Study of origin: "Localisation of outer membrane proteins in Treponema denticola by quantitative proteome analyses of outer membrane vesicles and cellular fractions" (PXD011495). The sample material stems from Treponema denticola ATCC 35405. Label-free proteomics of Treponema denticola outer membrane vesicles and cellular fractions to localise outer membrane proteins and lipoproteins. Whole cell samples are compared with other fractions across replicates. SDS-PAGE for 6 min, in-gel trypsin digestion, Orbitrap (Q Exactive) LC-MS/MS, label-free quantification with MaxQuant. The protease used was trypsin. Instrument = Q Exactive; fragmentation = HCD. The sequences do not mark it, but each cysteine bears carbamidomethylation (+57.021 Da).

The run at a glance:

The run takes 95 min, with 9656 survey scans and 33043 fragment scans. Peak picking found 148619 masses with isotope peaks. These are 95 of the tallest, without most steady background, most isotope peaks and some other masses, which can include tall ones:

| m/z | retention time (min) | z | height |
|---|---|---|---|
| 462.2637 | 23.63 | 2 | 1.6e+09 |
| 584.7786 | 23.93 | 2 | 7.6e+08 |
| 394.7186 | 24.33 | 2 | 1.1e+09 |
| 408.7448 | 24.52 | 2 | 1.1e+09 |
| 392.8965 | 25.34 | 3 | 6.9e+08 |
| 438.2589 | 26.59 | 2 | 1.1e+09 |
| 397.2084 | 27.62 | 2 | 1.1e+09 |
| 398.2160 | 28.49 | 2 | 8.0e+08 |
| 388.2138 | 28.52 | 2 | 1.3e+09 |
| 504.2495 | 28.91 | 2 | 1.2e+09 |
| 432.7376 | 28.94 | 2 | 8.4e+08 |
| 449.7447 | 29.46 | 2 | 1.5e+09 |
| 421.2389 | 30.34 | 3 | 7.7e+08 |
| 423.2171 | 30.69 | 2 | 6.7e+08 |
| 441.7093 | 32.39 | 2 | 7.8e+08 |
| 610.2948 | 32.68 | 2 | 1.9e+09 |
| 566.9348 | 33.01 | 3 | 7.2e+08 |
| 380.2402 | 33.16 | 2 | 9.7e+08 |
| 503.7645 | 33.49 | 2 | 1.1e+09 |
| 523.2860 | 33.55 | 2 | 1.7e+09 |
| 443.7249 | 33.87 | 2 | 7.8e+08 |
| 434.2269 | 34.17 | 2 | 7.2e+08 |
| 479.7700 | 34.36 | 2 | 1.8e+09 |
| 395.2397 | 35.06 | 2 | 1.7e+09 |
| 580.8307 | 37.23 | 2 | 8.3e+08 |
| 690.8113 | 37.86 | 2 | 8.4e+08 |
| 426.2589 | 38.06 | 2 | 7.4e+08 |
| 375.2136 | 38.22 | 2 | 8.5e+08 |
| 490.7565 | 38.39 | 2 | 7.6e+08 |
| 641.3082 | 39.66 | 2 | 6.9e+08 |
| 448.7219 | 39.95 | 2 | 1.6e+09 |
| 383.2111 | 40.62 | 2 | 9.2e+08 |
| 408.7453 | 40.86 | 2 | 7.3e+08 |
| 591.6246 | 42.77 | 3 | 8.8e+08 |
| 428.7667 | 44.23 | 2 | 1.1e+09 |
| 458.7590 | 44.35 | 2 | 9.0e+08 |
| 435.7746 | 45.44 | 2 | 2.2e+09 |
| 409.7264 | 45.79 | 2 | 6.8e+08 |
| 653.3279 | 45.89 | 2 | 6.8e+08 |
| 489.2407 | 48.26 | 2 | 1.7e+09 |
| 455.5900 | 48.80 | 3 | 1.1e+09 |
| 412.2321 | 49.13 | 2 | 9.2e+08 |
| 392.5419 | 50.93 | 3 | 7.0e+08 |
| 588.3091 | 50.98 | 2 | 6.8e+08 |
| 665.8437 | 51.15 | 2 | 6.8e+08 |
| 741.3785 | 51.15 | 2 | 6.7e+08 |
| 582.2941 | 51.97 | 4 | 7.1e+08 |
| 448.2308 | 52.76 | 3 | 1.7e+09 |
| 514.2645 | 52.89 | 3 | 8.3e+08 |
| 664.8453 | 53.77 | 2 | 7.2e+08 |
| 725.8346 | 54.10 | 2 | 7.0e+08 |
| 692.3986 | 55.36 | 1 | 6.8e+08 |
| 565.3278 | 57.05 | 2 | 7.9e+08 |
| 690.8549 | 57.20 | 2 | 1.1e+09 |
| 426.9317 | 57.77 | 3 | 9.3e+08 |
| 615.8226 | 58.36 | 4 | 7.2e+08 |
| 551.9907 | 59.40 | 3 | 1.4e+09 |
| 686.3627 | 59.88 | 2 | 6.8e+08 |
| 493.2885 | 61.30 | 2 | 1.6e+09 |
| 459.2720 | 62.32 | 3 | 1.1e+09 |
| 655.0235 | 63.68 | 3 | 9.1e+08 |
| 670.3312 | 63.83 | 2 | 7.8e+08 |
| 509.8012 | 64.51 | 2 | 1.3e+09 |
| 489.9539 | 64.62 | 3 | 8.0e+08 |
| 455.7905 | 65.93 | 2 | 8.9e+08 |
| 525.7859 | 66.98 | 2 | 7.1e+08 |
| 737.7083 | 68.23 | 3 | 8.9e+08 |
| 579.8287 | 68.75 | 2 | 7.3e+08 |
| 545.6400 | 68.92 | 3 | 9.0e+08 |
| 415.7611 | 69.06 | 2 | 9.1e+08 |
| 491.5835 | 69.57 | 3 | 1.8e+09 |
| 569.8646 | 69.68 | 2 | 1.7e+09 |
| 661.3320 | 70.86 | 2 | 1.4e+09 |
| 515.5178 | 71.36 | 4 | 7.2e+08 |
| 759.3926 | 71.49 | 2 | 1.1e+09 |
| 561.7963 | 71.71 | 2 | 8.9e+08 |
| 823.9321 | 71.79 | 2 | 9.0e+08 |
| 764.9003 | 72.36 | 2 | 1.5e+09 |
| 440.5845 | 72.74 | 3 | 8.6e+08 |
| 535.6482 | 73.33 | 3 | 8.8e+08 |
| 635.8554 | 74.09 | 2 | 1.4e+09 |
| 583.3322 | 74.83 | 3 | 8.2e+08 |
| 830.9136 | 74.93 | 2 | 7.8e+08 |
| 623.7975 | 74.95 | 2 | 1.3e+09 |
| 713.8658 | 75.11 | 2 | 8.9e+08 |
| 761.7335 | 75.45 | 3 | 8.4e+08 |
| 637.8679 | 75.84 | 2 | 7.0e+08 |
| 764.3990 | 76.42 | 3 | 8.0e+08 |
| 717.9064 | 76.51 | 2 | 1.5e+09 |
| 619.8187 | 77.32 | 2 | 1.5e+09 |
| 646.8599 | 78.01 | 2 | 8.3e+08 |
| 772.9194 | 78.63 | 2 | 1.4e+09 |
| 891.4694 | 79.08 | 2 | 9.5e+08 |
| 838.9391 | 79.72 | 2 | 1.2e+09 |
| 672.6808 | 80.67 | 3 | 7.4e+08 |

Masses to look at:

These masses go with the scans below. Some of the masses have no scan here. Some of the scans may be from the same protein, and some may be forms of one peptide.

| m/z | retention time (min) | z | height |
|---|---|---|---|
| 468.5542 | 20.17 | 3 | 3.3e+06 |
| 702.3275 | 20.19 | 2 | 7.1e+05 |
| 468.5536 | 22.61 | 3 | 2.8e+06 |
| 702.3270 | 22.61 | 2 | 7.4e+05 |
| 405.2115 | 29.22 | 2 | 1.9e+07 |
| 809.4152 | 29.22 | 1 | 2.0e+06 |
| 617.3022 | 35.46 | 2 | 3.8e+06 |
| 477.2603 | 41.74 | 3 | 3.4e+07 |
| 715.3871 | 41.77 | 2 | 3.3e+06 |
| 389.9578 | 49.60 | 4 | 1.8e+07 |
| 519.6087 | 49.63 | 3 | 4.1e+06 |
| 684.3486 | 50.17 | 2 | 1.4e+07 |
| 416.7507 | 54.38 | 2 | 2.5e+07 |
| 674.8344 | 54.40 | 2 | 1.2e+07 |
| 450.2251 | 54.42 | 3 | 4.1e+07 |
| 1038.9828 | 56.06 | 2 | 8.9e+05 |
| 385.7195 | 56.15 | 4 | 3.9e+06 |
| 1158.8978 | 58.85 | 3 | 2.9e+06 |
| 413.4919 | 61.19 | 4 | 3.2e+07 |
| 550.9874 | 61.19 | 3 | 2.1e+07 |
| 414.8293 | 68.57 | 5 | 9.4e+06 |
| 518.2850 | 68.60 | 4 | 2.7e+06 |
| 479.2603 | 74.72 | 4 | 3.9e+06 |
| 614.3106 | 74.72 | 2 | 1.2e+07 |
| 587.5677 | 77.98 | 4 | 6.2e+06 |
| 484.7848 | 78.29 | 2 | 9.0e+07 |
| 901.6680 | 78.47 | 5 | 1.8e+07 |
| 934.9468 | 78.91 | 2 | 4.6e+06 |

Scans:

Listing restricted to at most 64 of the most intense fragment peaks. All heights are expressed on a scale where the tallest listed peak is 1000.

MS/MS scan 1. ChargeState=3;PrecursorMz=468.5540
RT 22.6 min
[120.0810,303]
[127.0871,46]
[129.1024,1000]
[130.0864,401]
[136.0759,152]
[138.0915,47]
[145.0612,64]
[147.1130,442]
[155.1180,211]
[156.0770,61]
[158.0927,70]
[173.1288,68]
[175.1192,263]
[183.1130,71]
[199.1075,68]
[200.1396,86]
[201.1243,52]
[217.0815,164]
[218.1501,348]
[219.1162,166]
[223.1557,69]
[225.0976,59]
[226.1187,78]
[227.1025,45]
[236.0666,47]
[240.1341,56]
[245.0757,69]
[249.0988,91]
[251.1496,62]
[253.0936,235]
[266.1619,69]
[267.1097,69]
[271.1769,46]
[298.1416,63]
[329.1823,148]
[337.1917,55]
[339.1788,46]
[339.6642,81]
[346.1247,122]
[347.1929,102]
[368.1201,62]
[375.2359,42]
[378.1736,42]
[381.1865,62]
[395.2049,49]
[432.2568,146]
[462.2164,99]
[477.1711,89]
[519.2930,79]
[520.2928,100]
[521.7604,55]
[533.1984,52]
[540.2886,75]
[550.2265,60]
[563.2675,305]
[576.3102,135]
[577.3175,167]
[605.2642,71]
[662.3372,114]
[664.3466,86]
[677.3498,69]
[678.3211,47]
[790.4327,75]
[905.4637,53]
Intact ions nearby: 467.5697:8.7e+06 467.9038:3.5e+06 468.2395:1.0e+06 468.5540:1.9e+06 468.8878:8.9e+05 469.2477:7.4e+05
Peptide: M[Oxidation]VDHDKVTDEAK, 99%
Protein: ATP-dependent protease ATPase subunit HslU (hslU, Q73NE3)
What each peak is: 129.1024 [y1-H2O+]; 147.1130 [y1+]; 130.0864 [y1-NH3+]; 218.1501 [y2+]; 563.2675 [y5+]; 219.1162 [a2+]; 329.1823 [y3-H2O+]; 346.1247 [int(TDE)]; 662.3372 [y6+]; 347.1929 [y3+]; 462.2164 [y4+]; 200.1396 [y2-H2O+]; 790.4327 [y7+]; 183.1130 [b2-CH4SO+]; 298.1416 [b3-CH4SO+]; 381.1865 [int(HDK)]; 368.1201 [int(DHD)]; 550.2265 [b5-CH4SO+]; 521.7604 [y9++]; 905.4637 [y8+]; 201.1243 [y2-NH3+]; 678.3211 [b6-CH4SO+]

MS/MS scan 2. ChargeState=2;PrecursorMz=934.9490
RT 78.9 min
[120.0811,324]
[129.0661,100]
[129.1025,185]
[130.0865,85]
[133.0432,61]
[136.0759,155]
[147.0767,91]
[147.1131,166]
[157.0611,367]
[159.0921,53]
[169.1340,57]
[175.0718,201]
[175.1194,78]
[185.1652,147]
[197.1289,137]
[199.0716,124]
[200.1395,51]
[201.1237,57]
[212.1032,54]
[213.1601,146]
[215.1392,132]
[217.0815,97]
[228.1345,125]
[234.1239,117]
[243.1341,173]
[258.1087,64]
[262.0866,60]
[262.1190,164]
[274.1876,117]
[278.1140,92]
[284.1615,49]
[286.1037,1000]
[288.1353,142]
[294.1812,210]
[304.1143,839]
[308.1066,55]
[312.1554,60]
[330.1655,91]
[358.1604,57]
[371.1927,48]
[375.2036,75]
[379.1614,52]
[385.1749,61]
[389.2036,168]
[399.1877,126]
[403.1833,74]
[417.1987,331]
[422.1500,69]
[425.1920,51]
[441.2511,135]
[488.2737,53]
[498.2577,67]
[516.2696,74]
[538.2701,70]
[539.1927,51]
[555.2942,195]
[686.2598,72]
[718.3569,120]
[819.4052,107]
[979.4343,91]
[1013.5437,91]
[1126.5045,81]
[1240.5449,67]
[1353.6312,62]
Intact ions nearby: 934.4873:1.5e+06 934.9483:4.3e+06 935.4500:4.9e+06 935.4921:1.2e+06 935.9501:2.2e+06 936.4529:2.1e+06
Peptide: SSEIVLNFCTYNFFK, 99%
Protein: Lipoprotein (TDE_0754, Q73PP3)
What each peak is: 286.1037 [b3-H2O+]; 304.1143 [b3+]; 157.0611 [b2-H2O+]; 417.1987 [b4+]; 120.0811 [imm(F)]; 294.1812 [y2+]; 175.0718 [b2+]; 555.2942 [y4+]; 129.1025 [y1-H2O+]; 243.1341 [int(EI)]; 389.2036 [a4+]; 147.1131 [y1+]; 262.1190 [int(NF)]; 136.0759 [imm(Y)]; 185.1652 [int(IV-CO)]; 213.1601 [int(IV)]; 441.2511 [y3+]; 215.1392 [int(EI-CO)]; 399.1877 [b4-H2O+]; 228.1345 [int(LN)]; 199.0716 [int(SE-H2O)]; 718.3569 [y5+]; 234.1239 [int(NF-CO)]; 819.4052 [y6+]; 217.0815 [int(SE)]; 278.1140 [int(YN)]; 979.4343 [y7+]; 147.0767 [a2+]; 330.1655 [int(SEI)]; 130.0865 [y1-NH3+]; 1126.5045 [y8+]; 375.2036 [int(LNF)]; 516.2696 [b5+]; 538.2701 [y4-NH3+]; 422.1500 [int(NFC)]; 1240.5449 [y9+]; 498.2577 [b5-H2O+]; 1353.6312 [y10+]; 133.0432 [imm(C(cam))]; 312.1554 [int(SEI-H2O)]; 262.0866 [int(CT)]; 308.1066 [int(FC)]; 488.2737 [a5+]; 379.1614 [int(TYN)]; 200.1395 [int(LN-CO)]; 539.1927 [int(CTYN)]

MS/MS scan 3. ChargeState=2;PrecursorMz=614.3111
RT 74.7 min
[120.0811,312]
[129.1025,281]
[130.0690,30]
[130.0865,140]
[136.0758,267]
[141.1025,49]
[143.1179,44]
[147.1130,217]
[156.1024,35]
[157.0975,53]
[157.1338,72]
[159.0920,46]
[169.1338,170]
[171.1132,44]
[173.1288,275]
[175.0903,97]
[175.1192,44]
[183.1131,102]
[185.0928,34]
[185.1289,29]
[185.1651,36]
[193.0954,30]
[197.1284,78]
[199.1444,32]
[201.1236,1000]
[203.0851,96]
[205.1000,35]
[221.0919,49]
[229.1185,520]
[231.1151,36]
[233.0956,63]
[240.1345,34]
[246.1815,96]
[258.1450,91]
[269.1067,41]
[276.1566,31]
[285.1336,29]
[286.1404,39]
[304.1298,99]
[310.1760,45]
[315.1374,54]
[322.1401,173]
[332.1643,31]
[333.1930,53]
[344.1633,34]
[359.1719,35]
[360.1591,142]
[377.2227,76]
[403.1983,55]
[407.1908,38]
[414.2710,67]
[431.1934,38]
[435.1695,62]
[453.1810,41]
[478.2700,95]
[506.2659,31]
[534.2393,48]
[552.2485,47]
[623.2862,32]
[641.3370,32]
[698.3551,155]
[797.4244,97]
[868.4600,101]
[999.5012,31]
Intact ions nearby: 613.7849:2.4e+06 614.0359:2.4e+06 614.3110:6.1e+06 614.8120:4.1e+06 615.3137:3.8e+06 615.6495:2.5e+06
Peptide: DLMAVGYTMVK, 99%
Protein: ATP-dependent protease ATPase subunit HslU (hslU, Q73NE3)
What each peak is: 201.1236 [a2+]; 229.1185 [b2+]; 129.1025 [y1-H2O+]; 136.0758 [imm(Y)]; 147.1130 [y1+]; 322.1401 [int(GYT)]; 698.3551 [y6+]; 360.1591 [b3+]; 130.0865 [y1-NH3+]; 868.4600 [y8+]; 304.1298 [int(GYT-H2O)]; 797.4244 [y7+]; 175.0903 [int(MA-CO)]; 246.1815 [y2+]; 203.0851 [int(MA)]; 478.2700 [y4+]; 377.2227 [y3+]; 233.0956 [int(TM)]; 403.1983 [a4+]; 157.0975 [int(VG)]; 221.0919 [int(GY)]; 171.1132 [int(AV)]; 143.1179 [int(AV-CO)]; 453.1810 [int(GYTM)]; 431.1934 [b4+]; 231.1151 [int(MV)]; 205.1000 [int(TM-CO)]; 641.3370 [y5+]; 332.1643 [a3+]; 999.5012 [y9+]; 193.0954 [int(GY-CO)]

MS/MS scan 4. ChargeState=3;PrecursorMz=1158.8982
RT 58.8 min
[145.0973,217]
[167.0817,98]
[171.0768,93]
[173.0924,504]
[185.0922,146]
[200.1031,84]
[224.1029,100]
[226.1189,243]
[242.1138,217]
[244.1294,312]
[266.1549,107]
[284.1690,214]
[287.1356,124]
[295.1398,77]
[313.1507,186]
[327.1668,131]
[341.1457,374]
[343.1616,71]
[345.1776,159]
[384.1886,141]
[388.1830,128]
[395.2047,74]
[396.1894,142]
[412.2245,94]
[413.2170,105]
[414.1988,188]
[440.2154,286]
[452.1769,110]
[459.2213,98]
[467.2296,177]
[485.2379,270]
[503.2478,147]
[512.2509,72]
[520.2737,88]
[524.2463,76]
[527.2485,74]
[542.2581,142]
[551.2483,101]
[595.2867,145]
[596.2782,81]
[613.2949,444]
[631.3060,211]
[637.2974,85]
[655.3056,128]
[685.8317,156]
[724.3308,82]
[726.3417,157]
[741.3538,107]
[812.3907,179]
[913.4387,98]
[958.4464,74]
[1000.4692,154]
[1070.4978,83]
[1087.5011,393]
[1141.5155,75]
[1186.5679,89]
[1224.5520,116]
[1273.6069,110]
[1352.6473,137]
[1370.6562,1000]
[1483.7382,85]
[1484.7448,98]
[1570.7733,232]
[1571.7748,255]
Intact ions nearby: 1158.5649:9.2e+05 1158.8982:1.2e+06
Peptide: TAATSAQPQDVSQASSGTTISLPSVSSTAQAEEHK via the M+2 peak, 98%
Protein: ATP-dependent protease ATPase subunit HslU (hslU, Q73NE3)
What each peak is: 1370.6562 [y13+]; 173.0924 [b2+]; 613.2949 [y5+]; 1087.5011 [y10+]; 341.1457 [int(PQD)]; 244.1294 [b3+]; 440.2154 [int(PQDV)]; 485.2379 [b6-H2O+]; 1571.7748 [y15+ isotope]; 226.1189 [b3-H2O+]; 1570.7733 [y15+]; 145.0973 [a2+]; 284.1690 [y2+]; 631.3060 [b7+]; 414.1988 [b5-H2O+]; 812.3907 [y7+]; 345.1776 [b4+]; 685.8317 [y13++]; 1000.4692 [y9+]; 503.2478 [b6+]; 185.0922 [int(PS)]; 595.2867 [y5-H2O+]; 396.1894 [y3-NH3+]; 542.2581 [y4+]; 384.1886 [int(SAQP)]; 1352.6473 [y13-H2O+]; 327.1668 [b4-H2O+]; 655.3056 [int(PQDVSQ)]; 388.1830 [int(TSAQ)]; 287.1356 [int(SAQ)]; 1273.6069 [y12+]; 741.3538 [y6+]; 413.2170 [y3+]; 167.0817 [int(PS-H2O)]; 1484.7448 [y14+ isotope]; 913.4387 [y8+]; 1186.5679 [y11+]; 1483.7382 [y14+]; 200.1031 [int(AQ)]; 724.3308 [y6-NH3+]; 524.2463 [y4-H2O+]; 395.2047 [y3-H2O+]; 527.2485 [int(PQDVS)]; 343.1616 [int(QDV)]

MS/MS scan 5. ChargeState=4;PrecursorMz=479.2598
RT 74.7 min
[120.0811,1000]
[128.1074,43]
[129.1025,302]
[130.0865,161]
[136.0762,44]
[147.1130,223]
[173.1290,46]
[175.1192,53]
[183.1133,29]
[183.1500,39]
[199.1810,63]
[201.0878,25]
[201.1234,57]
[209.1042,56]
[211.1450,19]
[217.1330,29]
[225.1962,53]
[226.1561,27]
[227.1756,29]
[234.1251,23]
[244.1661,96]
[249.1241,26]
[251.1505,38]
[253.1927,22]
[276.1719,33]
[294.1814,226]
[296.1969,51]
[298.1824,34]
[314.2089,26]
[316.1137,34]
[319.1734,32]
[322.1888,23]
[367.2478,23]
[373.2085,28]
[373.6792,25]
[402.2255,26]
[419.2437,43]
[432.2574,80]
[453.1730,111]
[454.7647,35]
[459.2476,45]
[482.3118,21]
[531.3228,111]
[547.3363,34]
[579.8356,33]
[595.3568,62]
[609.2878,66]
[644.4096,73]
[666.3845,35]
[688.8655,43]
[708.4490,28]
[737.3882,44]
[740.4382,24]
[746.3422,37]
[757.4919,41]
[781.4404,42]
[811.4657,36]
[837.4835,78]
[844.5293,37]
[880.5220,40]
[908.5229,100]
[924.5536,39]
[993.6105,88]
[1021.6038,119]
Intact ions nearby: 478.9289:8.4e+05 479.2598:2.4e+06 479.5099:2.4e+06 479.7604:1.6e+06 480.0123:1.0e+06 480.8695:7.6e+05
Peptide: FPLRVELEALHAEDFK, 80%
Protein: ATP-dependent protease ATPase subunit HslU (hslU, Q73NE3), if the peptide is right
What each peak is: 120.0811 [imm(F)]; 129.1025 [y1-H2O+]; 294.1814 [y2+]; 147.1130 [y1+]; 130.0865 [y1-NH3+]; 453.1730 [int(HAED)]; 609.2878 [y5+]; 595.3568 [int(PLRVE)]; 209.1042 [int(HA)]; 183.1500 [int(PL-CO)]; 251.1505 [int(LH)]; 746.3422 [y6+]; 316.1137 [int(AED)]; 276.1719 [y2-H2O+]; 217.1330 [a2+]; 373.6792 [y6++]; 201.0878 [int(EA)]; 367.2478 [int(PLR)]; 322.1888 [int(ALH)]; 211.1450 [int(PL)]

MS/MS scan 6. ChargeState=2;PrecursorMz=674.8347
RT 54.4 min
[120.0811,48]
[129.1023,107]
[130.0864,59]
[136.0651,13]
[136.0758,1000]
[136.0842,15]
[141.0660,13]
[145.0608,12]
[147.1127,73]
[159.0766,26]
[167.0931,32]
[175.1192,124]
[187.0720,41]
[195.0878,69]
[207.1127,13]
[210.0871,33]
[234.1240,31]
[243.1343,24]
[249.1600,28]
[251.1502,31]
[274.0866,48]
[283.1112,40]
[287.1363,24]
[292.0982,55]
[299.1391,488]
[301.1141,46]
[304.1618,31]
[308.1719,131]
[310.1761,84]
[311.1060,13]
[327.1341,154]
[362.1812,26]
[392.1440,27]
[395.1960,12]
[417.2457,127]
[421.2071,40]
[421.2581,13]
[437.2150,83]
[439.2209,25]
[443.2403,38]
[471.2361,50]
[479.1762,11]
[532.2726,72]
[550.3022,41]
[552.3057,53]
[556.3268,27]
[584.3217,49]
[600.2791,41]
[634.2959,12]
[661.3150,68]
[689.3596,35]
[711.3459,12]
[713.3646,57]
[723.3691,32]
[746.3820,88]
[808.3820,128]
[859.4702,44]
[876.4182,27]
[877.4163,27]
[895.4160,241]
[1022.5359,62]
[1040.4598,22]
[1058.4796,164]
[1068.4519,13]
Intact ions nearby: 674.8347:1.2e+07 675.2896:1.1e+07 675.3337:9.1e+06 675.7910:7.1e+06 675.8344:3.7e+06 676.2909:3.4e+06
Peptide: YYYLGHLEYK, 99%
Protein: Lipoprotein (TDE_0754, Q73PP3)
What each peak is: 136.0758 [imm(Y)]; 299.1391 [a2+]; 327.1341 [b2+]; 308.1719 [int(LGH)]; 129.1023 [y1-H2O+]; 746.3820 [y6+]; 310.1761 [y2+]; 437.2150 [int(GHLE)]; 147.1127 [y1+]; 195.0878 [int(GH)]; 1022.5359 [y8+]; 130.0864 [y1-NH3+]; 552.3057 [y4+]; 471.2361 [int(YLGH)]; 859.4702 [y7+]; 421.2071 [y3-H2O+]; 689.3596 [y5+]; 167.0931 [int(GH-CO)]; 251.1502 [int(HL)]; 439.2209 [y3+]; 243.1343 [int(LE)]; 421.2581 [int(LGHL)]
Likely interfering peptide: GSM[Oxidation]YSFEDIER [z=2] - 145.0608 [b2+]; 175.1192 [y1+]; 292.0982 [b3+]; 304.1618 [y2+]; 417.2457 [y3+]; 532.2726 [y4+]; 661.3150 [y5+]; 808.3820 [y6+]; 895.4160 [y7+]; 1058.4796 [y8+]

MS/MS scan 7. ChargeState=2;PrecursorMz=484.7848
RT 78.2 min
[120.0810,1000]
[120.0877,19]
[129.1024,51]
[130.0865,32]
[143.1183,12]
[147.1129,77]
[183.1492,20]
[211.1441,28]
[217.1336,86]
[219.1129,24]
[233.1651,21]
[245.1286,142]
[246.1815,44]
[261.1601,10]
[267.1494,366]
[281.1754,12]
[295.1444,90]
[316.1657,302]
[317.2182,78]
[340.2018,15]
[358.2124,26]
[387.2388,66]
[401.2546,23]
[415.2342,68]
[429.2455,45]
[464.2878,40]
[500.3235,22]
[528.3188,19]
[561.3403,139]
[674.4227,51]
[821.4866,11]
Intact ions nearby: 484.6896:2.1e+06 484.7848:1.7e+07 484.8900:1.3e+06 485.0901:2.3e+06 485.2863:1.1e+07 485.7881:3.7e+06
Peptide: FFLPFAVK, 99%
Protein: Lipoprotein (TDE_0754, Q73PP3)
What each peak is: 120.0810 [imm(F)]; 267.1494 [a2+]; 316.1657 [int(PFA)]; 245.1286 [int(PF)]; 561.3403 [y5+]; 295.1444 [b2+]; 217.1336 [int(PF-CO)]; 317.2182 [y3+]; 147.1129 [y1+]; 415.2342 [int(PFAV)]; 674.4227 [y6+]; 129.1024 [y1-H2O+]; 246.1815 [y2+]; 464.2878 [y4+]; 130.0865 [y1-NH3+]; 211.1441 [int(LP)]; 358.2124 [int(FLP)]; 219.1129 [int(FA)]; 233.1651 [int(FL-CO)]; 183.1492 [int(LP-CO)]; 281.1754 [y5++]; 821.4866 [y7+]; 261.1601 [int(FL)]

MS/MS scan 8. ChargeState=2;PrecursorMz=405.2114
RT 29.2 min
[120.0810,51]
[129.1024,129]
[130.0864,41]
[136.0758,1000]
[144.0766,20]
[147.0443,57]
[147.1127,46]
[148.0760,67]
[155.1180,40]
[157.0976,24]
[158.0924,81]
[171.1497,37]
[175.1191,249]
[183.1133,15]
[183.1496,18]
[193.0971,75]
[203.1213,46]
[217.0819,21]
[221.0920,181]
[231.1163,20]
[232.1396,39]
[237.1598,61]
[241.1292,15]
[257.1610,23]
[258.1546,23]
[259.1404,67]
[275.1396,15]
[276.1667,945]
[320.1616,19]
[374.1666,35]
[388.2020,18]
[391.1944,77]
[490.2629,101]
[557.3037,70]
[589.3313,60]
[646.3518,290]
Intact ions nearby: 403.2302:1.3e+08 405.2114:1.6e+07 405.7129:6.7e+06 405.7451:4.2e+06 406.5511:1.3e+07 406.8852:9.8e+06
Peptide: YGVVDTR, 99%
Protein: ATP-dependent protease ATPase subunit HslU (hslU, Q73NE3)
What each peak is: 136.0758 [imm(Y)]; 276.1667 [y2+]; 646.3518 [y6+]; 175.1191 [y1+]; 221.0920 [b2+]; 129.1024 [int(GV-CO)]; 490.2629 [y4+]; 158.0924 [y1-NH3+]; 391.1944 [y3+]; 193.0971 [a2+]; 259.1404 [y2-NH3+]; 589.3313 [y5+]; 374.1666 [y3-NH3+]; 157.0976 [int(GV)]; 258.1546 [y2-H2O+]; 217.0819 [int(DT)]; 320.1616 [b3+]

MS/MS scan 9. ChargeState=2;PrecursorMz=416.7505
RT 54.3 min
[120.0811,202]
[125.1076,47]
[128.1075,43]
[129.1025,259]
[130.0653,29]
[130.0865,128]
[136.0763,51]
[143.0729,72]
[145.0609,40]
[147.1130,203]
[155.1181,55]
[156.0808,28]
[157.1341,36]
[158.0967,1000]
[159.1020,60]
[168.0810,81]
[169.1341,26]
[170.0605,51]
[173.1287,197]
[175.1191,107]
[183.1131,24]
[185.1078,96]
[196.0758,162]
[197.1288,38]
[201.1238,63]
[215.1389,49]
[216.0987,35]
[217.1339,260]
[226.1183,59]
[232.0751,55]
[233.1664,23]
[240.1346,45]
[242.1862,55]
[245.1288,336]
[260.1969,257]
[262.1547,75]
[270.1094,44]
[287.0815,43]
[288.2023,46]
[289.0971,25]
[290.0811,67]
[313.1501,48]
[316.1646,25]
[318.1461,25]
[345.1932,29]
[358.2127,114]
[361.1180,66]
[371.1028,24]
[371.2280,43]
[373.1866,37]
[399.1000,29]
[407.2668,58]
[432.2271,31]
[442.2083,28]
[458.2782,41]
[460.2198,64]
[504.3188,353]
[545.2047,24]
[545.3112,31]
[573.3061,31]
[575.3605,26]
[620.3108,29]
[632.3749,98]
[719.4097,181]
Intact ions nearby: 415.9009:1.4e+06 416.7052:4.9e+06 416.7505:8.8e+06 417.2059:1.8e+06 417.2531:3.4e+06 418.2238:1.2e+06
Peptide: LSGAPFLK, 99%
Protein: ATP-dependent protease ATPase subunit HslU (hslU, Q73NE3)
What each peak is: 504.3188 [y4+]; 129.1025 [y1-H2O+]; 260.1969 [y2+]; 147.1130 [y1+]; 120.0811 [imm(F)]; 173.1287 [a2+]; 719.4097 [y7+]; 130.0865 [y1-NH3+]; 358.2127 [int(PFL)]; 632.3749 [y6+]; 201.1238 [b2+]; 226.1183 [int(GAP)]; 407.2668 [y3+]; 242.1862 [y2-H2O+]; 313.1501 [int(SGAP)]; 240.1346 [b3-H2O+]; 373.1866 [int(GAPF)]; 216.0987 [int(SGA)]; 573.3061 [b6+]; 545.3112 [a6+]; 575.3605 [y5+]; 316.1646 [int(APF)]; 183.1131 [b2-H2O+]

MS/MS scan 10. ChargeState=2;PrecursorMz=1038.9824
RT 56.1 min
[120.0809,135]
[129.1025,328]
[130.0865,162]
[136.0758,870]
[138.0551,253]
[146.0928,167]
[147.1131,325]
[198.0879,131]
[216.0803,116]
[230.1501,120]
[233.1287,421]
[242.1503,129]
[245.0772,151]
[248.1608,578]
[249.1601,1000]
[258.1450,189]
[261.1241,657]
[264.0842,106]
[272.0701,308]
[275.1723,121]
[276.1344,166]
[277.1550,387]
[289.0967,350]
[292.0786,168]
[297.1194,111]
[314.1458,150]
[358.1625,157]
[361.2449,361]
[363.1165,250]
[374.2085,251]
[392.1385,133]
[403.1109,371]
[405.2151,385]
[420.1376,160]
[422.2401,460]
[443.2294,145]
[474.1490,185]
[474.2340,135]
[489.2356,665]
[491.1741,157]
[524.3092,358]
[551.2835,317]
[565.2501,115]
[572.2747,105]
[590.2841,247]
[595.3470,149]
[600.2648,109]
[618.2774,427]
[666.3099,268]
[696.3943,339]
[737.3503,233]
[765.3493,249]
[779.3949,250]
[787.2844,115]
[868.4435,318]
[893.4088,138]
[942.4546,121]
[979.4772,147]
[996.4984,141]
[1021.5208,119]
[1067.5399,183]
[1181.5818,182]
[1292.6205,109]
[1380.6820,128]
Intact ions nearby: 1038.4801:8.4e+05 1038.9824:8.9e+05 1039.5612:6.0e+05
Peptide: YIQCMAQNAQGDTAYLTK via the M+1 peak, 99%
Protein: Lipoprotein, putative (TDE_1129, Q73NM3)
What each peak is: 249.1601 [a2+]; 136.0758 [imm(Y)]; 248.1608 [y2+]; 277.1550 [b2+]; 405.2151 [b3+]; 361.2449 [y3+]; 524.3092 [y4+]; 696.3943 [y6+]; 129.1025 [y1-H2O+]; 147.1131 [y1+]; 868.4435 [y8+]; 363.1165 [int(CMA)]; 1067.5399 [y10+]; 1181.5818 [y11+]; 130.0865 [y1-NH3+]; 420.1376 [int(QCM)]; 491.1741 [int(QCMA)]; 314.1458 [int(AQN)]; 595.3470 [y5+]; 979.4772 [y9-NH3+]; 996.4984 [y9+]; 1380.6820 [y13+]; 230.1501 [y2-H2O+]; 565.2501 [b4+]; 1292.6205 [y12-NH3+]

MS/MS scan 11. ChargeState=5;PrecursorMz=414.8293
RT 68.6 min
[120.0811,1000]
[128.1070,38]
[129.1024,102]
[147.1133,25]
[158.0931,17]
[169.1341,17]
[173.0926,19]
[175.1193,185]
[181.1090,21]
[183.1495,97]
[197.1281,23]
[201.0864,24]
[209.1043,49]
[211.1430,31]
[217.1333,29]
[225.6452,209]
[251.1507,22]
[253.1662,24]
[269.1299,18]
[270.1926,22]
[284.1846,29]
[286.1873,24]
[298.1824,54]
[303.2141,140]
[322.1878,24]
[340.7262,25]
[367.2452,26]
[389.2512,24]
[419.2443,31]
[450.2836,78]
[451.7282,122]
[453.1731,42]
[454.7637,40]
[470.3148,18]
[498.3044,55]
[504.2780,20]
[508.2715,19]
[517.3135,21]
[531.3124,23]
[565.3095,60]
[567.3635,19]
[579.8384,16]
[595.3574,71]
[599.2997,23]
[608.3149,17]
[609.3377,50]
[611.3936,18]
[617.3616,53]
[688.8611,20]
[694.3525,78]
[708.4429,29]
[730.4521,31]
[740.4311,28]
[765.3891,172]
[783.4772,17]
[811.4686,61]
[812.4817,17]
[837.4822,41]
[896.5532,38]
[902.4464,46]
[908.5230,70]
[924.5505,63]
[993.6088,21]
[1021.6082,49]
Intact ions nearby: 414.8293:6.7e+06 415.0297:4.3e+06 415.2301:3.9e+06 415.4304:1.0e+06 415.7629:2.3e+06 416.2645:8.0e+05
Peptide: FPLRVELEALHAEDFKR, 99%
Protein: ATP-dependent protease ATPase subunit HslU (hslU, Q73NE3)
What each peak is: 120.0811 [imm(F)]; 225.6452 [y3++]; 175.1193 [y1+]; 765.3891 [y6+]; 303.2141 [y2+]; 451.7282 [y7++]; 183.1495 [int(PL-CO)]; 694.3525 [y5+]; 450.2836 [y3+]; 595.3574 [int(PLRVE)]; 565.3095 [y4+]; 498.3044 [int(LRVE)]; 609.3377 [y15+++]; 209.1043 [int(HA)]; 902.4464 [y7+]; 453.1731 [int(HAED)]; 211.1430 [int(PL)]; 217.1333 [a2+]; 708.4429 [int(PLRVEL)]; 367.2452 [int(PLR)]; 201.0864 [int(EA)]; 286.1873 [y2-NH3+]; 322.1878 [int(ALH)]; 599.2997 [y10-H2O++]; 270.1926 [int(LR)]; 251.1507 [int(LH)]; 181.1090 [int(HA-CO)]; 508.2715 [y8++]; 173.0926 [int(EA-CO)]; 608.3149 [y10++]; 158.0931 [y1-NH3+]

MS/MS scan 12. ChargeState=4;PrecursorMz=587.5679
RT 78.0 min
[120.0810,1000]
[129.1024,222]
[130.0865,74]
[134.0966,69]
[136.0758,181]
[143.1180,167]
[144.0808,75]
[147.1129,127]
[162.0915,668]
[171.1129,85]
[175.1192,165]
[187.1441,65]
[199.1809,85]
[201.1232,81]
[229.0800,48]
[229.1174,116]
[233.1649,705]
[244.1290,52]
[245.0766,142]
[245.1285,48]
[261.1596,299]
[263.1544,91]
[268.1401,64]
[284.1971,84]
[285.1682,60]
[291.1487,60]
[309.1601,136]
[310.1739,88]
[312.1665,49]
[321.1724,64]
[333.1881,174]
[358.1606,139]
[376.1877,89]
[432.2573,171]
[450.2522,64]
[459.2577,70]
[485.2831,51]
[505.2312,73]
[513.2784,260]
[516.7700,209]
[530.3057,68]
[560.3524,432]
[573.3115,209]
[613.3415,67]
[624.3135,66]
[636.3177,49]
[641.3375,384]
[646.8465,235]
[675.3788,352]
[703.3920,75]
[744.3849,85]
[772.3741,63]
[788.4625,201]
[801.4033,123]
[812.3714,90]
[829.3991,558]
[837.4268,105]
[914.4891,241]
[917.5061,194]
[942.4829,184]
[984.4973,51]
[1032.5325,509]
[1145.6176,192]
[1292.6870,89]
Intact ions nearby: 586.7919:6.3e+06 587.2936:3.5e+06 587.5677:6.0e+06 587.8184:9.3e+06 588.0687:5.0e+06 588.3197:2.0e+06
Peptide: QRVEQMGIIFIDEIDKVASR, 99%
Protein: ATP-dependent protease ATPase subunit HslU (hslU, Q73NE3)
What each peak is: 120.0810 [imm(F)]; 233.1649 [int(IF-CO)]; 829.3991 [b7+]; 1032.5325 [y9+]; 560.3524 [y5+]; 641.3375 [b5+]; 675.3788 [y6+]; 261.1596 [int(IF)]; 513.2784 [b4+]; 914.4891 [a8+]; 646.8465 [y11++]; 573.3115 [y10++]; 516.7700 [y9++]; 788.4625 [y7+]; 917.5061 [y8+]; 1145.6176 [y10+]; 942.4829 [b8+]; 333.1881 [y3+]; 432.2573 [y4+]; 143.1180 [int(GI-CO)]; 175.1192 [y1+]; 245.0766 [int(DE)]; 358.1606 [int(IDE)]; 801.4033 [a7+]; 229.1174 [int(VE)]; 812.3714 [b7-NH3+]; 376.1877 [int(FID)]; 1292.6870 [y11+]; 744.3849 [a6+]; 171.1129 [int(GI)]; 284.1971 [int(GII)]; 201.1232 [int(VE-CO)]; 703.3920 [y12++]; 505.2312 [int(FIDE)]; 459.2577 [y8++]; 613.3415 [a5+]; 624.3135 [b5-NH3+]; 321.1724 [b5++]; 450.2522 [y8-H2O++]; 268.1401 [b2-NH3+]; 772.3741 [b6+]; 285.1682 [b2+]; 244.1290 [int(DK)]; 485.2831 [a4+]; 312.1665 [b5-H2O++]

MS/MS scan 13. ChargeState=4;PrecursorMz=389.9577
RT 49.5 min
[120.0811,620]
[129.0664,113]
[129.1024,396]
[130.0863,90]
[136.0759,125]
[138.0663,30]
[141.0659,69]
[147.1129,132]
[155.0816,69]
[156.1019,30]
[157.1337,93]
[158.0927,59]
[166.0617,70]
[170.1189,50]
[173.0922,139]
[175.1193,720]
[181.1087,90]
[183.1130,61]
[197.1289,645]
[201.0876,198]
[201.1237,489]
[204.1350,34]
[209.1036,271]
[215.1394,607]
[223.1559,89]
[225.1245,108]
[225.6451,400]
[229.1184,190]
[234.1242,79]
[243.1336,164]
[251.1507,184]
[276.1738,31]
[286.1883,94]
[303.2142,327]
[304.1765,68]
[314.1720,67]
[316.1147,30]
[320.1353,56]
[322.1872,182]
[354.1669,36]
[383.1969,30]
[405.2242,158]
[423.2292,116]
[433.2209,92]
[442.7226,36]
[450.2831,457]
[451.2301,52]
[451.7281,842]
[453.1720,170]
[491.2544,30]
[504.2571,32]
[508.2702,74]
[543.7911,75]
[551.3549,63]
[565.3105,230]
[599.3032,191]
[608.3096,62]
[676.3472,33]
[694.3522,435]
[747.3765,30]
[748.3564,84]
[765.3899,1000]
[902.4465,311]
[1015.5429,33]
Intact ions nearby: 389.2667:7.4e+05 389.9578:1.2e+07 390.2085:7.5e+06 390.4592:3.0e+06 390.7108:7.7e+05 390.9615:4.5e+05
Against scan 11, the neutral mass is about 513.31 Da lighter. Shared peaks include that scan's y3++, y4+, y5+, y6+, y7+, y7++, y8++ and y10++.
Peptide: VELEALHAEDFKR, 99%
Protein: ATP-dependent protease ATPase subunit HslU (hslU, Q73NE3)
What each peak is: 765.3899 [y6+]; 451.7281 [y7++]; 175.1193 [y1+]; 120.0811 [imm(F)]; 215.1394 [int(EL-CO)]; 201.1237 [a2+]; 450.2831 [y3+]; 694.3522 [y5+]; 225.6451 [y3++]; 303.2142 [y2+]; 902.4465 [y7+]; 209.1036 [int(HA)]; 565.3105 [y4+]; 201.0876 [int(EA)]; 599.3032 [y10-H2O++]; 229.1184 [b2+]; 251.1507 [int(LH)]; 322.1872 [int(ALH)]; 453.1720 [int(HAED)]; 243.1336 [int(EL)]; 173.0922 [int(EA-CO)]; 423.2292 [b8-H2O++]; 225.1245 [int(EL-H2O)]; 286.1883 [y2-NH3+]; 181.1087 [int(HA-CO)]; 223.1559 [int(LH-CO)]; 748.3564 [y6-NH3+]; 543.7911 [y9++]; 508.2702 [y8++]; 314.1720 [int(LEA)]; 608.3096 [y10++]; 158.0927 [y1-NH3+]; 451.2301 [int(EALH)]; 442.7226 [y7-H2O++]; 676.3472 [y5-H2O+]; 316.1147 [int(AED)]; 383.1969 [y6++]; 747.3765 [y6-H2O+]

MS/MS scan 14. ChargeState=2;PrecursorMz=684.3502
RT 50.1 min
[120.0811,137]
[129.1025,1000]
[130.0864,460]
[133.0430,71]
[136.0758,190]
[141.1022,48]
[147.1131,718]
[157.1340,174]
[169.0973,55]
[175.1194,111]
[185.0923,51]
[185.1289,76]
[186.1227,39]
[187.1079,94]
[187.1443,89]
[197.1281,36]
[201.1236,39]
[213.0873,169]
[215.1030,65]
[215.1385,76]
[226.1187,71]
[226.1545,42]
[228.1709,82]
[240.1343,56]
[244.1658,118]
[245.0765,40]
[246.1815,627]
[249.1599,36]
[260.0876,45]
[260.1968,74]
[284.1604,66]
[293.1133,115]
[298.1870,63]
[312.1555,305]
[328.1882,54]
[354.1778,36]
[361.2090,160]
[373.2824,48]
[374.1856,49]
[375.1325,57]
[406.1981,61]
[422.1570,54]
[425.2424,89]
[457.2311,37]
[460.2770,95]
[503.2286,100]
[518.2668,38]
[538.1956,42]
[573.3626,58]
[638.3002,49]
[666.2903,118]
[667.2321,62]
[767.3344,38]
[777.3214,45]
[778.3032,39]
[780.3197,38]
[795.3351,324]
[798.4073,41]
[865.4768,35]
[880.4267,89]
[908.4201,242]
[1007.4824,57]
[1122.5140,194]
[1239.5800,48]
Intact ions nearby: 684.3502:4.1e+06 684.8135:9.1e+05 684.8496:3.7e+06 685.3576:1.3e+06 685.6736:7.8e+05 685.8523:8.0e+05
Peptide: KGGMEYEIVDVK, 99%
Protein: Lipoprotein (TDE_0754, Q73PP3)
What each peak is: 129.1025 [y1-H2O+]; 147.1131 [y1+]; 246.1815 [y2+]; 130.0864 [y1-NH3+]; 795.3351 [b7+]; 908.4201 [b8+]; 1122.5140 [b10+]; 136.0758 [imm(Y)]; 361.2090 [y3+]; 666.2903 [b6+]; 293.1133 [int(EY)]; 503.2286 [b5+]; 460.2770 [y4+]; 187.1079 [int(VD-CO)]; 880.4267 [a8+]; 228.1709 [y2-H2O+]; 226.1187 [b3-NH3+]; 215.1030 [int(VD)]; 406.1981 [int(YEI)]; 573.3626 [y5+]; 1007.4824 [b9+]; 375.1325 [int(GGME)]; 169.0973 [b2-NH3+]; 422.1570 [int(EYE)]; 328.1882 [int(IVD)]; 638.3002 [a6+]; 374.1856 [b4+]; 777.3214 [b7-H2O+]; 778.3032 [b7-NH3+]; 186.1227 [b2+]; 457.2311 [int(EIVD)]

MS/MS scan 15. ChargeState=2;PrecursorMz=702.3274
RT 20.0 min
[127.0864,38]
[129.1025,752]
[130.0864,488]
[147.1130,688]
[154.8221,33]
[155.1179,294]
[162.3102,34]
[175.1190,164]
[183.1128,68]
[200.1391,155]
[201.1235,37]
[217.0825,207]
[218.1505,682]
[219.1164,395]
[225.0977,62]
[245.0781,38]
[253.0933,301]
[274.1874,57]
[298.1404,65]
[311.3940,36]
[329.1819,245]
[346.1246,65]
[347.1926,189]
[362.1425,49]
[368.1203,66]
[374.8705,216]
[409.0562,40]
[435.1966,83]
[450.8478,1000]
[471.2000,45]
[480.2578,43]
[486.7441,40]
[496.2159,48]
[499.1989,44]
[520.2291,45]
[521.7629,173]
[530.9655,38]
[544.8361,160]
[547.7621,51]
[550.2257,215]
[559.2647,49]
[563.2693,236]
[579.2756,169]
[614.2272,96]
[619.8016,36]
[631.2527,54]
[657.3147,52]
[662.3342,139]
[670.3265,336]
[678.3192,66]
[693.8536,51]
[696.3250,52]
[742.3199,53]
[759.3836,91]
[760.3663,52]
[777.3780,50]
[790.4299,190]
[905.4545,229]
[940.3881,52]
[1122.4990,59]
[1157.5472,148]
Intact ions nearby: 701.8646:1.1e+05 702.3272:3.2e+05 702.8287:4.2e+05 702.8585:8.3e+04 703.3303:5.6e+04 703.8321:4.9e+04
Same neutral mass as scan 1, in a different charge state, but 3 min earlier. Recurring here: scan 1's y1+, y2+, y3+, y5+, y6+, y7+, y8+ and y9++.
Peptide: M[Oxidation]VDHDKVTDEAK, 99%
Protein: ATP-dependent protease ATPase subunit HslU (hslU, Q73NE3)
What each peak is: 129.1025 [y1-H2O+]; 147.1130 [y1+]; 218.1505 [y2+]; 130.0864 [y1-NH3+]; 219.1164 [a2+]; 670.3265 [precursor-CH4SO++]; 253.0933 [int(DH)]; 329.1819 [y3-H2O+]; 563.2693 [y5+]; 905.4545 [y8+]; 550.2257 [b5-CH4SO+]; 217.0825 [int(TD)]; 790.4299 [y7+]; 347.1926 [y3+]; 521.7629 [y9++]; 579.2756 [y10++]; 200.1391 [y2-H2O+]; 1157.5472 [y10+]; 662.3342 [y6+]; 614.2272 [b5+]; 435.1966 [b4-CH4SO+]; 183.1128 [b2-CH4SO+]; 368.1203 [int(DHD)]; 678.3192 [b6-CH4SO+]; 346.1246 [int(TDE)]; 298.1404 [b3-CH4SO+]; 225.0977 [int(DH-CO)]; 742.3199 [b6+]; 362.1425 [b3+]; 496.2159 [int(DHDK)]; 471.2000 [a4+]; 520.2291 [b9-H2O++]; 499.1989 [b4+]; 480.2578 [int(HDKV)]; 245.0781 [int(DE)]; 201.1235 [y2-NH3+]; 619.8016 [y11-H2O++]

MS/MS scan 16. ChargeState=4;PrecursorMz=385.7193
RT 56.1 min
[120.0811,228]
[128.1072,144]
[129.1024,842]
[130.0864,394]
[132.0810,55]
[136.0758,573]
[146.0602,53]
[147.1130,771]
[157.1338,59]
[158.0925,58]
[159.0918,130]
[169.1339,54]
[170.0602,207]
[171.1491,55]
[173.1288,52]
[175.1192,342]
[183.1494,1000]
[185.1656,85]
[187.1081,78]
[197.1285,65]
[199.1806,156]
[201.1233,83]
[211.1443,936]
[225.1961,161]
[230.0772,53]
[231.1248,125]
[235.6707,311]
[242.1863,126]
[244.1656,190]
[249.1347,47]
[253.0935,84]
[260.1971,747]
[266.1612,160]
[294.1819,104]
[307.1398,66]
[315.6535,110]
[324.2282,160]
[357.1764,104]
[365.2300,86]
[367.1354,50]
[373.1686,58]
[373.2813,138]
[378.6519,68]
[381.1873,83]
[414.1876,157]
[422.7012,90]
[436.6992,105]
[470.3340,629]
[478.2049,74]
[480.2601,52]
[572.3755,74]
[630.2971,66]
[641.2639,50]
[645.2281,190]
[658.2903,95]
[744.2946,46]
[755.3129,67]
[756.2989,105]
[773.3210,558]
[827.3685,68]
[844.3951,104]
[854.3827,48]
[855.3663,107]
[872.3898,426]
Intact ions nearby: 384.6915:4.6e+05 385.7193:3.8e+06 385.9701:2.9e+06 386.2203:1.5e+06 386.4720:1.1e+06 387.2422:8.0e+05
Peptide: KHDNYDVVVPIIK, 99%
Protein: Lipoprotein (TDE_0754, Q73PP3)
What each peak is: 183.1494 [int(PI-CO)]; 211.1443 [int(PI)]; 129.1024 [y1-H2O+]; 147.1130 [y1+]; 260.1971 [y2+]; 470.3340 [y4+]; 136.0758 [imm(Y)]; 773.3210 [b6+]; 872.3898 [b7+]; 130.0864 [y1-NH3+]; 235.6707 [y4++]; 266.1612 [b2+]; 324.2282 [int(PII)]; 373.2813 [y3+]; 242.1863 [y2-H2O+]; 855.3663 [b7-NH3+]; 756.2989 [b6-NH3+]; 436.6992 [b7++]; 844.3951 [a7+]; 658.2903 [b5+]; 253.0935 [int(HD)]; 381.1873 [b3+]; 478.2049 [b4-NH3+]; 378.6519 [b6-NH3++]; 755.3129 [b6-H2O+]; 630.2971 [a5+]; 197.1285 [int(VP)]; 169.1339 [int(VP-CO)]; 230.0772 [int(DN)]; 641.2639 [b5-NH3+]; 367.1354 [int(HDN)]; 854.3827 [b7-H2O+]; 249.1347 [b2-NH3+]

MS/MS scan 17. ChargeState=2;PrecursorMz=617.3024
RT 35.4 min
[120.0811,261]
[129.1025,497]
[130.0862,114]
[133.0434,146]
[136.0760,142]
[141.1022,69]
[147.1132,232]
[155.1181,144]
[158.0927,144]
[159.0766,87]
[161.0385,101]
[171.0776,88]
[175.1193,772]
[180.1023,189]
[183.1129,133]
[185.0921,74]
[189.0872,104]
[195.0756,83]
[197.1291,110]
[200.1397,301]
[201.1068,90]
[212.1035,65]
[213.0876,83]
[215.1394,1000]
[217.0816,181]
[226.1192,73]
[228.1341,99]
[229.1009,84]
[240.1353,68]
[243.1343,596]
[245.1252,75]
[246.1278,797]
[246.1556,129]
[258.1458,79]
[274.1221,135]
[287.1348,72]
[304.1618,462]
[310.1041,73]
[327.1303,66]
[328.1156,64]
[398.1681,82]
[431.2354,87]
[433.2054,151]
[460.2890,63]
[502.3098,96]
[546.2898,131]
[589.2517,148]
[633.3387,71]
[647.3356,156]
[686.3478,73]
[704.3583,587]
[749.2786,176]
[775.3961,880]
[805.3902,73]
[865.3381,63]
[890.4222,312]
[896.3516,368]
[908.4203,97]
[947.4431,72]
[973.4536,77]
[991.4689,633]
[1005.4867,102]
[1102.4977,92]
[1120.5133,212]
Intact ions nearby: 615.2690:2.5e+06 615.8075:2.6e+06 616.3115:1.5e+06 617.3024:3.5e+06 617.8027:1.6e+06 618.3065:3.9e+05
Peptide: IETDAGTIEER, 99%
Protein: Lipoprotein, putative (TDE_1129, Q73NM3)
What each peak is: 215.1394 [a2+]; 775.3961 [y7+]; 175.1193 [y1+]; 991.4689 [y9+]; 243.1343 [b2+]; 704.3583 [y6+]; 304.1618 [y2+]; 890.4222 [y8+]; 1120.5133 [y10+]; 217.0816 [int(TD)]; 647.3356 [y5+]; 433.2054 [y3+]; 158.0927 [y1-NH3+]; 546.2898 [y4+]; 189.0872 [int(TD-CO)]; 1102.4977 [y10-H2O+]; 159.0766 [int(GT)]; 973.4536 [y9-H2O+]; 686.3478 [y6-H2O+]; 287.1348 [y2-NH3+]

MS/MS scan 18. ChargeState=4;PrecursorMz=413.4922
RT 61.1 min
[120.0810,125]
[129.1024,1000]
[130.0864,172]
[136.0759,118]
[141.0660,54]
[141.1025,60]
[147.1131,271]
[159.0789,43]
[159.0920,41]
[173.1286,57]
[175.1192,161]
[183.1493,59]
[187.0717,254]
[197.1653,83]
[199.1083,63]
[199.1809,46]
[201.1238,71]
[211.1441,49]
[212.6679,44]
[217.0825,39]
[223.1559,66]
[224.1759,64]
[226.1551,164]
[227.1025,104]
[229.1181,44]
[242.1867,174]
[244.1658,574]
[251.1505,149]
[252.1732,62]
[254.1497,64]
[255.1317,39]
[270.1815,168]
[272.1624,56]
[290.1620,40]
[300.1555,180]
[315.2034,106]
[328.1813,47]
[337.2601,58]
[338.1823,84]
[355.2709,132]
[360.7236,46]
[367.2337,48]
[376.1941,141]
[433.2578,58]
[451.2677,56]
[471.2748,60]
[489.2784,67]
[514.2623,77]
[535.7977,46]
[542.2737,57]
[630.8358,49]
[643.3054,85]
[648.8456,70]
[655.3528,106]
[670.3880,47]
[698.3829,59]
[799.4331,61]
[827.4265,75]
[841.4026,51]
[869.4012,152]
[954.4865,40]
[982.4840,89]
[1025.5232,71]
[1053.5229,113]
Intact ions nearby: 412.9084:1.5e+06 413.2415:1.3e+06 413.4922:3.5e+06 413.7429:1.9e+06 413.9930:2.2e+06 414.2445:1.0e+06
Peptide: LKLPEEIRDEIAPK, 98%
Protein: ATP-dependent protease ATPase subunit HslU (hslU, Q73NE3)
What each peak is: 129.1024 [y1-H2O+]; 244.1658 [y2+]; 147.1131 [y1+]; 242.1867 [b2+]; 130.0864 [y1-NH3+]; 226.1551 [y2-H2O+]; 355.2709 [b3+]; 315.2034 [y3+]; 514.2623 [int(EIRD)]; 648.8456 [y11++]; 224.1759 [b2-H2O+]; 471.2748 [y8++]; 337.2601 [b3-H2O+]; 535.7977 [y9++]

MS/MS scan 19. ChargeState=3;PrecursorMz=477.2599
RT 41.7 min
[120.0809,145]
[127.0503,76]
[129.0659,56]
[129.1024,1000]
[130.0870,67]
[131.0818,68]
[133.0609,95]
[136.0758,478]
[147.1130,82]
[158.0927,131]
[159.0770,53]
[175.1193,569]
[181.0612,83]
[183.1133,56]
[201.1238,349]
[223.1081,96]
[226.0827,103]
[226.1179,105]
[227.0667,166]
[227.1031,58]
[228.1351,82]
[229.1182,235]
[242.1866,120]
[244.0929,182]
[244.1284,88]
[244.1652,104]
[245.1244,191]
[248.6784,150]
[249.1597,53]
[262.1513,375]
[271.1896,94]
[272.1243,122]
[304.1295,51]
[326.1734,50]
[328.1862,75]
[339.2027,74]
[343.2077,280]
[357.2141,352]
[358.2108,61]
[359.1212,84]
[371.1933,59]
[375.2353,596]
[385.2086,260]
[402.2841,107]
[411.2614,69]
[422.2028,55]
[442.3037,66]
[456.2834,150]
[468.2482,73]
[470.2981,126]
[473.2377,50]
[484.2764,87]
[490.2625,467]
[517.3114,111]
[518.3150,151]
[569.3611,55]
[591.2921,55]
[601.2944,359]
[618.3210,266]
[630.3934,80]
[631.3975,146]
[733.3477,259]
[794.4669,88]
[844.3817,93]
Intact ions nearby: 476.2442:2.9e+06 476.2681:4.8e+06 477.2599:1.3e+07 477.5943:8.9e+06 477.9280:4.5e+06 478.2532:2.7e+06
Peptide: LKDIVQDQDLSR, 98%
Protein: ATP-dependent protease ATPase subunit HslU (hslU, Q73NE3)
What each peak is: 375.2353 [y3+]; 175.1193 [y1+]; 490.2625 [y4+]; 262.1513 [y2+]; 601.2944 [y5-NH3+]; 357.2141 [b3+]; 201.1238 [int(LS)]; 618.3210 [y5+]; 733.3477 [y6+]; 229.1182 [int(DI)]; 245.1244 [y2-NH3+]; 244.0929 [int(QD)]; 456.2834 [int(KDIV)]; 158.0927 [y1-NH3+]; 470.2981 [b4+]; 242.1866 [b2+]; 844.3817 [y7-NH3+]; 244.1284 [int(KD)]; 359.1212 [int(DQD)]; 228.1351 [int(VQ)]; 328.1862 [int(DIV)]; 339.2027 [b3-H2O+]; 442.3037 [a4+]; 358.2108 [y3-NH3+]; 183.1133 [int(LS-H2O)]; 422.2028 [y7-H2O++]; 569.3611 [b5+]; 473.2377 [y4-NH3+]

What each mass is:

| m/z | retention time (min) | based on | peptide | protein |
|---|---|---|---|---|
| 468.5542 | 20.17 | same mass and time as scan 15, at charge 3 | M[Oxidation]VDHDKVTDEAK | hslU |
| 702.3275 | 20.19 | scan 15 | M[Oxidation]VDHDKVTDEAK | hslU |
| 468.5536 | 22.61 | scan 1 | M[Oxidation]VDHDKVTDEAK | hslU |
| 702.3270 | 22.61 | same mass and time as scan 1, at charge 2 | M[Oxidation]VDHDKVTDEAK | hslU |
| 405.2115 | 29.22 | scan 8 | YGVVDTR | hslU |
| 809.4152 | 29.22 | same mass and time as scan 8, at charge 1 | YGVVDTR | hslU |
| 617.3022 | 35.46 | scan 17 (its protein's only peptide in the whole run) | IETDAGTIEER | Lipoprotein, putative (Q73NM3) (rests on one peptide) |
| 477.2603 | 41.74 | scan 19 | LKDIVQDQDLSR | hslU |
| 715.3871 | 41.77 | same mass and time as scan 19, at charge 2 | LKDIVQDQDLSR | hslU |
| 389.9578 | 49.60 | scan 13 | VELEALHAEDFKR | hslU |
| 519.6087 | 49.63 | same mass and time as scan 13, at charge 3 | VELEALHAEDFKR | hslU |
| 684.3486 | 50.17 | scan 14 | KGGMEYEIVDVK | Lipoprotein (Q73PP3) |
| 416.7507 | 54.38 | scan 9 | LSGAPFLK | hslU |
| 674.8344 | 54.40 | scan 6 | YYYLGHLEYK | Lipoprotein (Q73PP3) |
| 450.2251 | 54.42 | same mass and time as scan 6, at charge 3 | YYYLGHLEYK | Lipoprotein (Q73PP3) |
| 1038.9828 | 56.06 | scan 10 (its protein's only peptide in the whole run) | YIQCMAQNAQGDTAYLTK via the M+1 peak | Lipoprotein, putative (Q73NM3) (rests on one peptide) |
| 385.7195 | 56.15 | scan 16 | KHDNYDVVVPIIK | Lipoprotein (Q73PP3) |
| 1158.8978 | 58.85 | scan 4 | TAATSAQPQDVSQASSGTTISLPSVSSTAQAEEHK via the M+2 peak | hslU |
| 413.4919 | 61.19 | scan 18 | LKLPEEIRDEIAPK | hslU |
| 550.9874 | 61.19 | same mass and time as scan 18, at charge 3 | LKLPEEIRDEIAPK | hslU |
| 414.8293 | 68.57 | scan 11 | FPLRVELEALHAEDFKR | hslU |
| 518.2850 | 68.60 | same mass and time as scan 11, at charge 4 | FPLRVELEALHAEDFKR | hslU |
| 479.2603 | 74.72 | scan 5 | FPLRVELEALHAEDFK (uncertain) | hslU, if the peptide is right |
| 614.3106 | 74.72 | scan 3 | DLMAVGYTMVK | hslU |
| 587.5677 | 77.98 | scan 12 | QRVEQMGIIFIDEIDKVASR | hslU |
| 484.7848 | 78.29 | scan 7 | FFLPFAVK | Lipoprotein (Q73PP3) |
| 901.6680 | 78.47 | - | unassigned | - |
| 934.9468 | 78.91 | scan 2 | SSEIVLNFCTYNFFK | Lipoprotein (Q73PP3) |

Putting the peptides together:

- Scans 1, 3, 4, 8, 9, 11, 12, 13, 15, 18 and 19: 10 peptides of ATP-dependent protease ATPase subunit HslU (hslU, Q73NE3). These scans cover residues 42-55, 77-84, 106-116, 148-182, 274-305, 336-342, 368-384 and 471-482 of its 485 residues. Scan 5 may belong here too.
- Scans 2, 6, 7, 14 and 16: 5 peptides of Lipoprotein (TDE_0754, Q73PP3). These scans cover residues 110-124, 130-137, 146-155 and 157-181 of its 201 residues.
- Scans 10 and 17: 2 peptides of Lipoprotein, putative (TDE_1129, Q73NM3). These scans cover residues 42-52 and 215-232 of its 237 residues.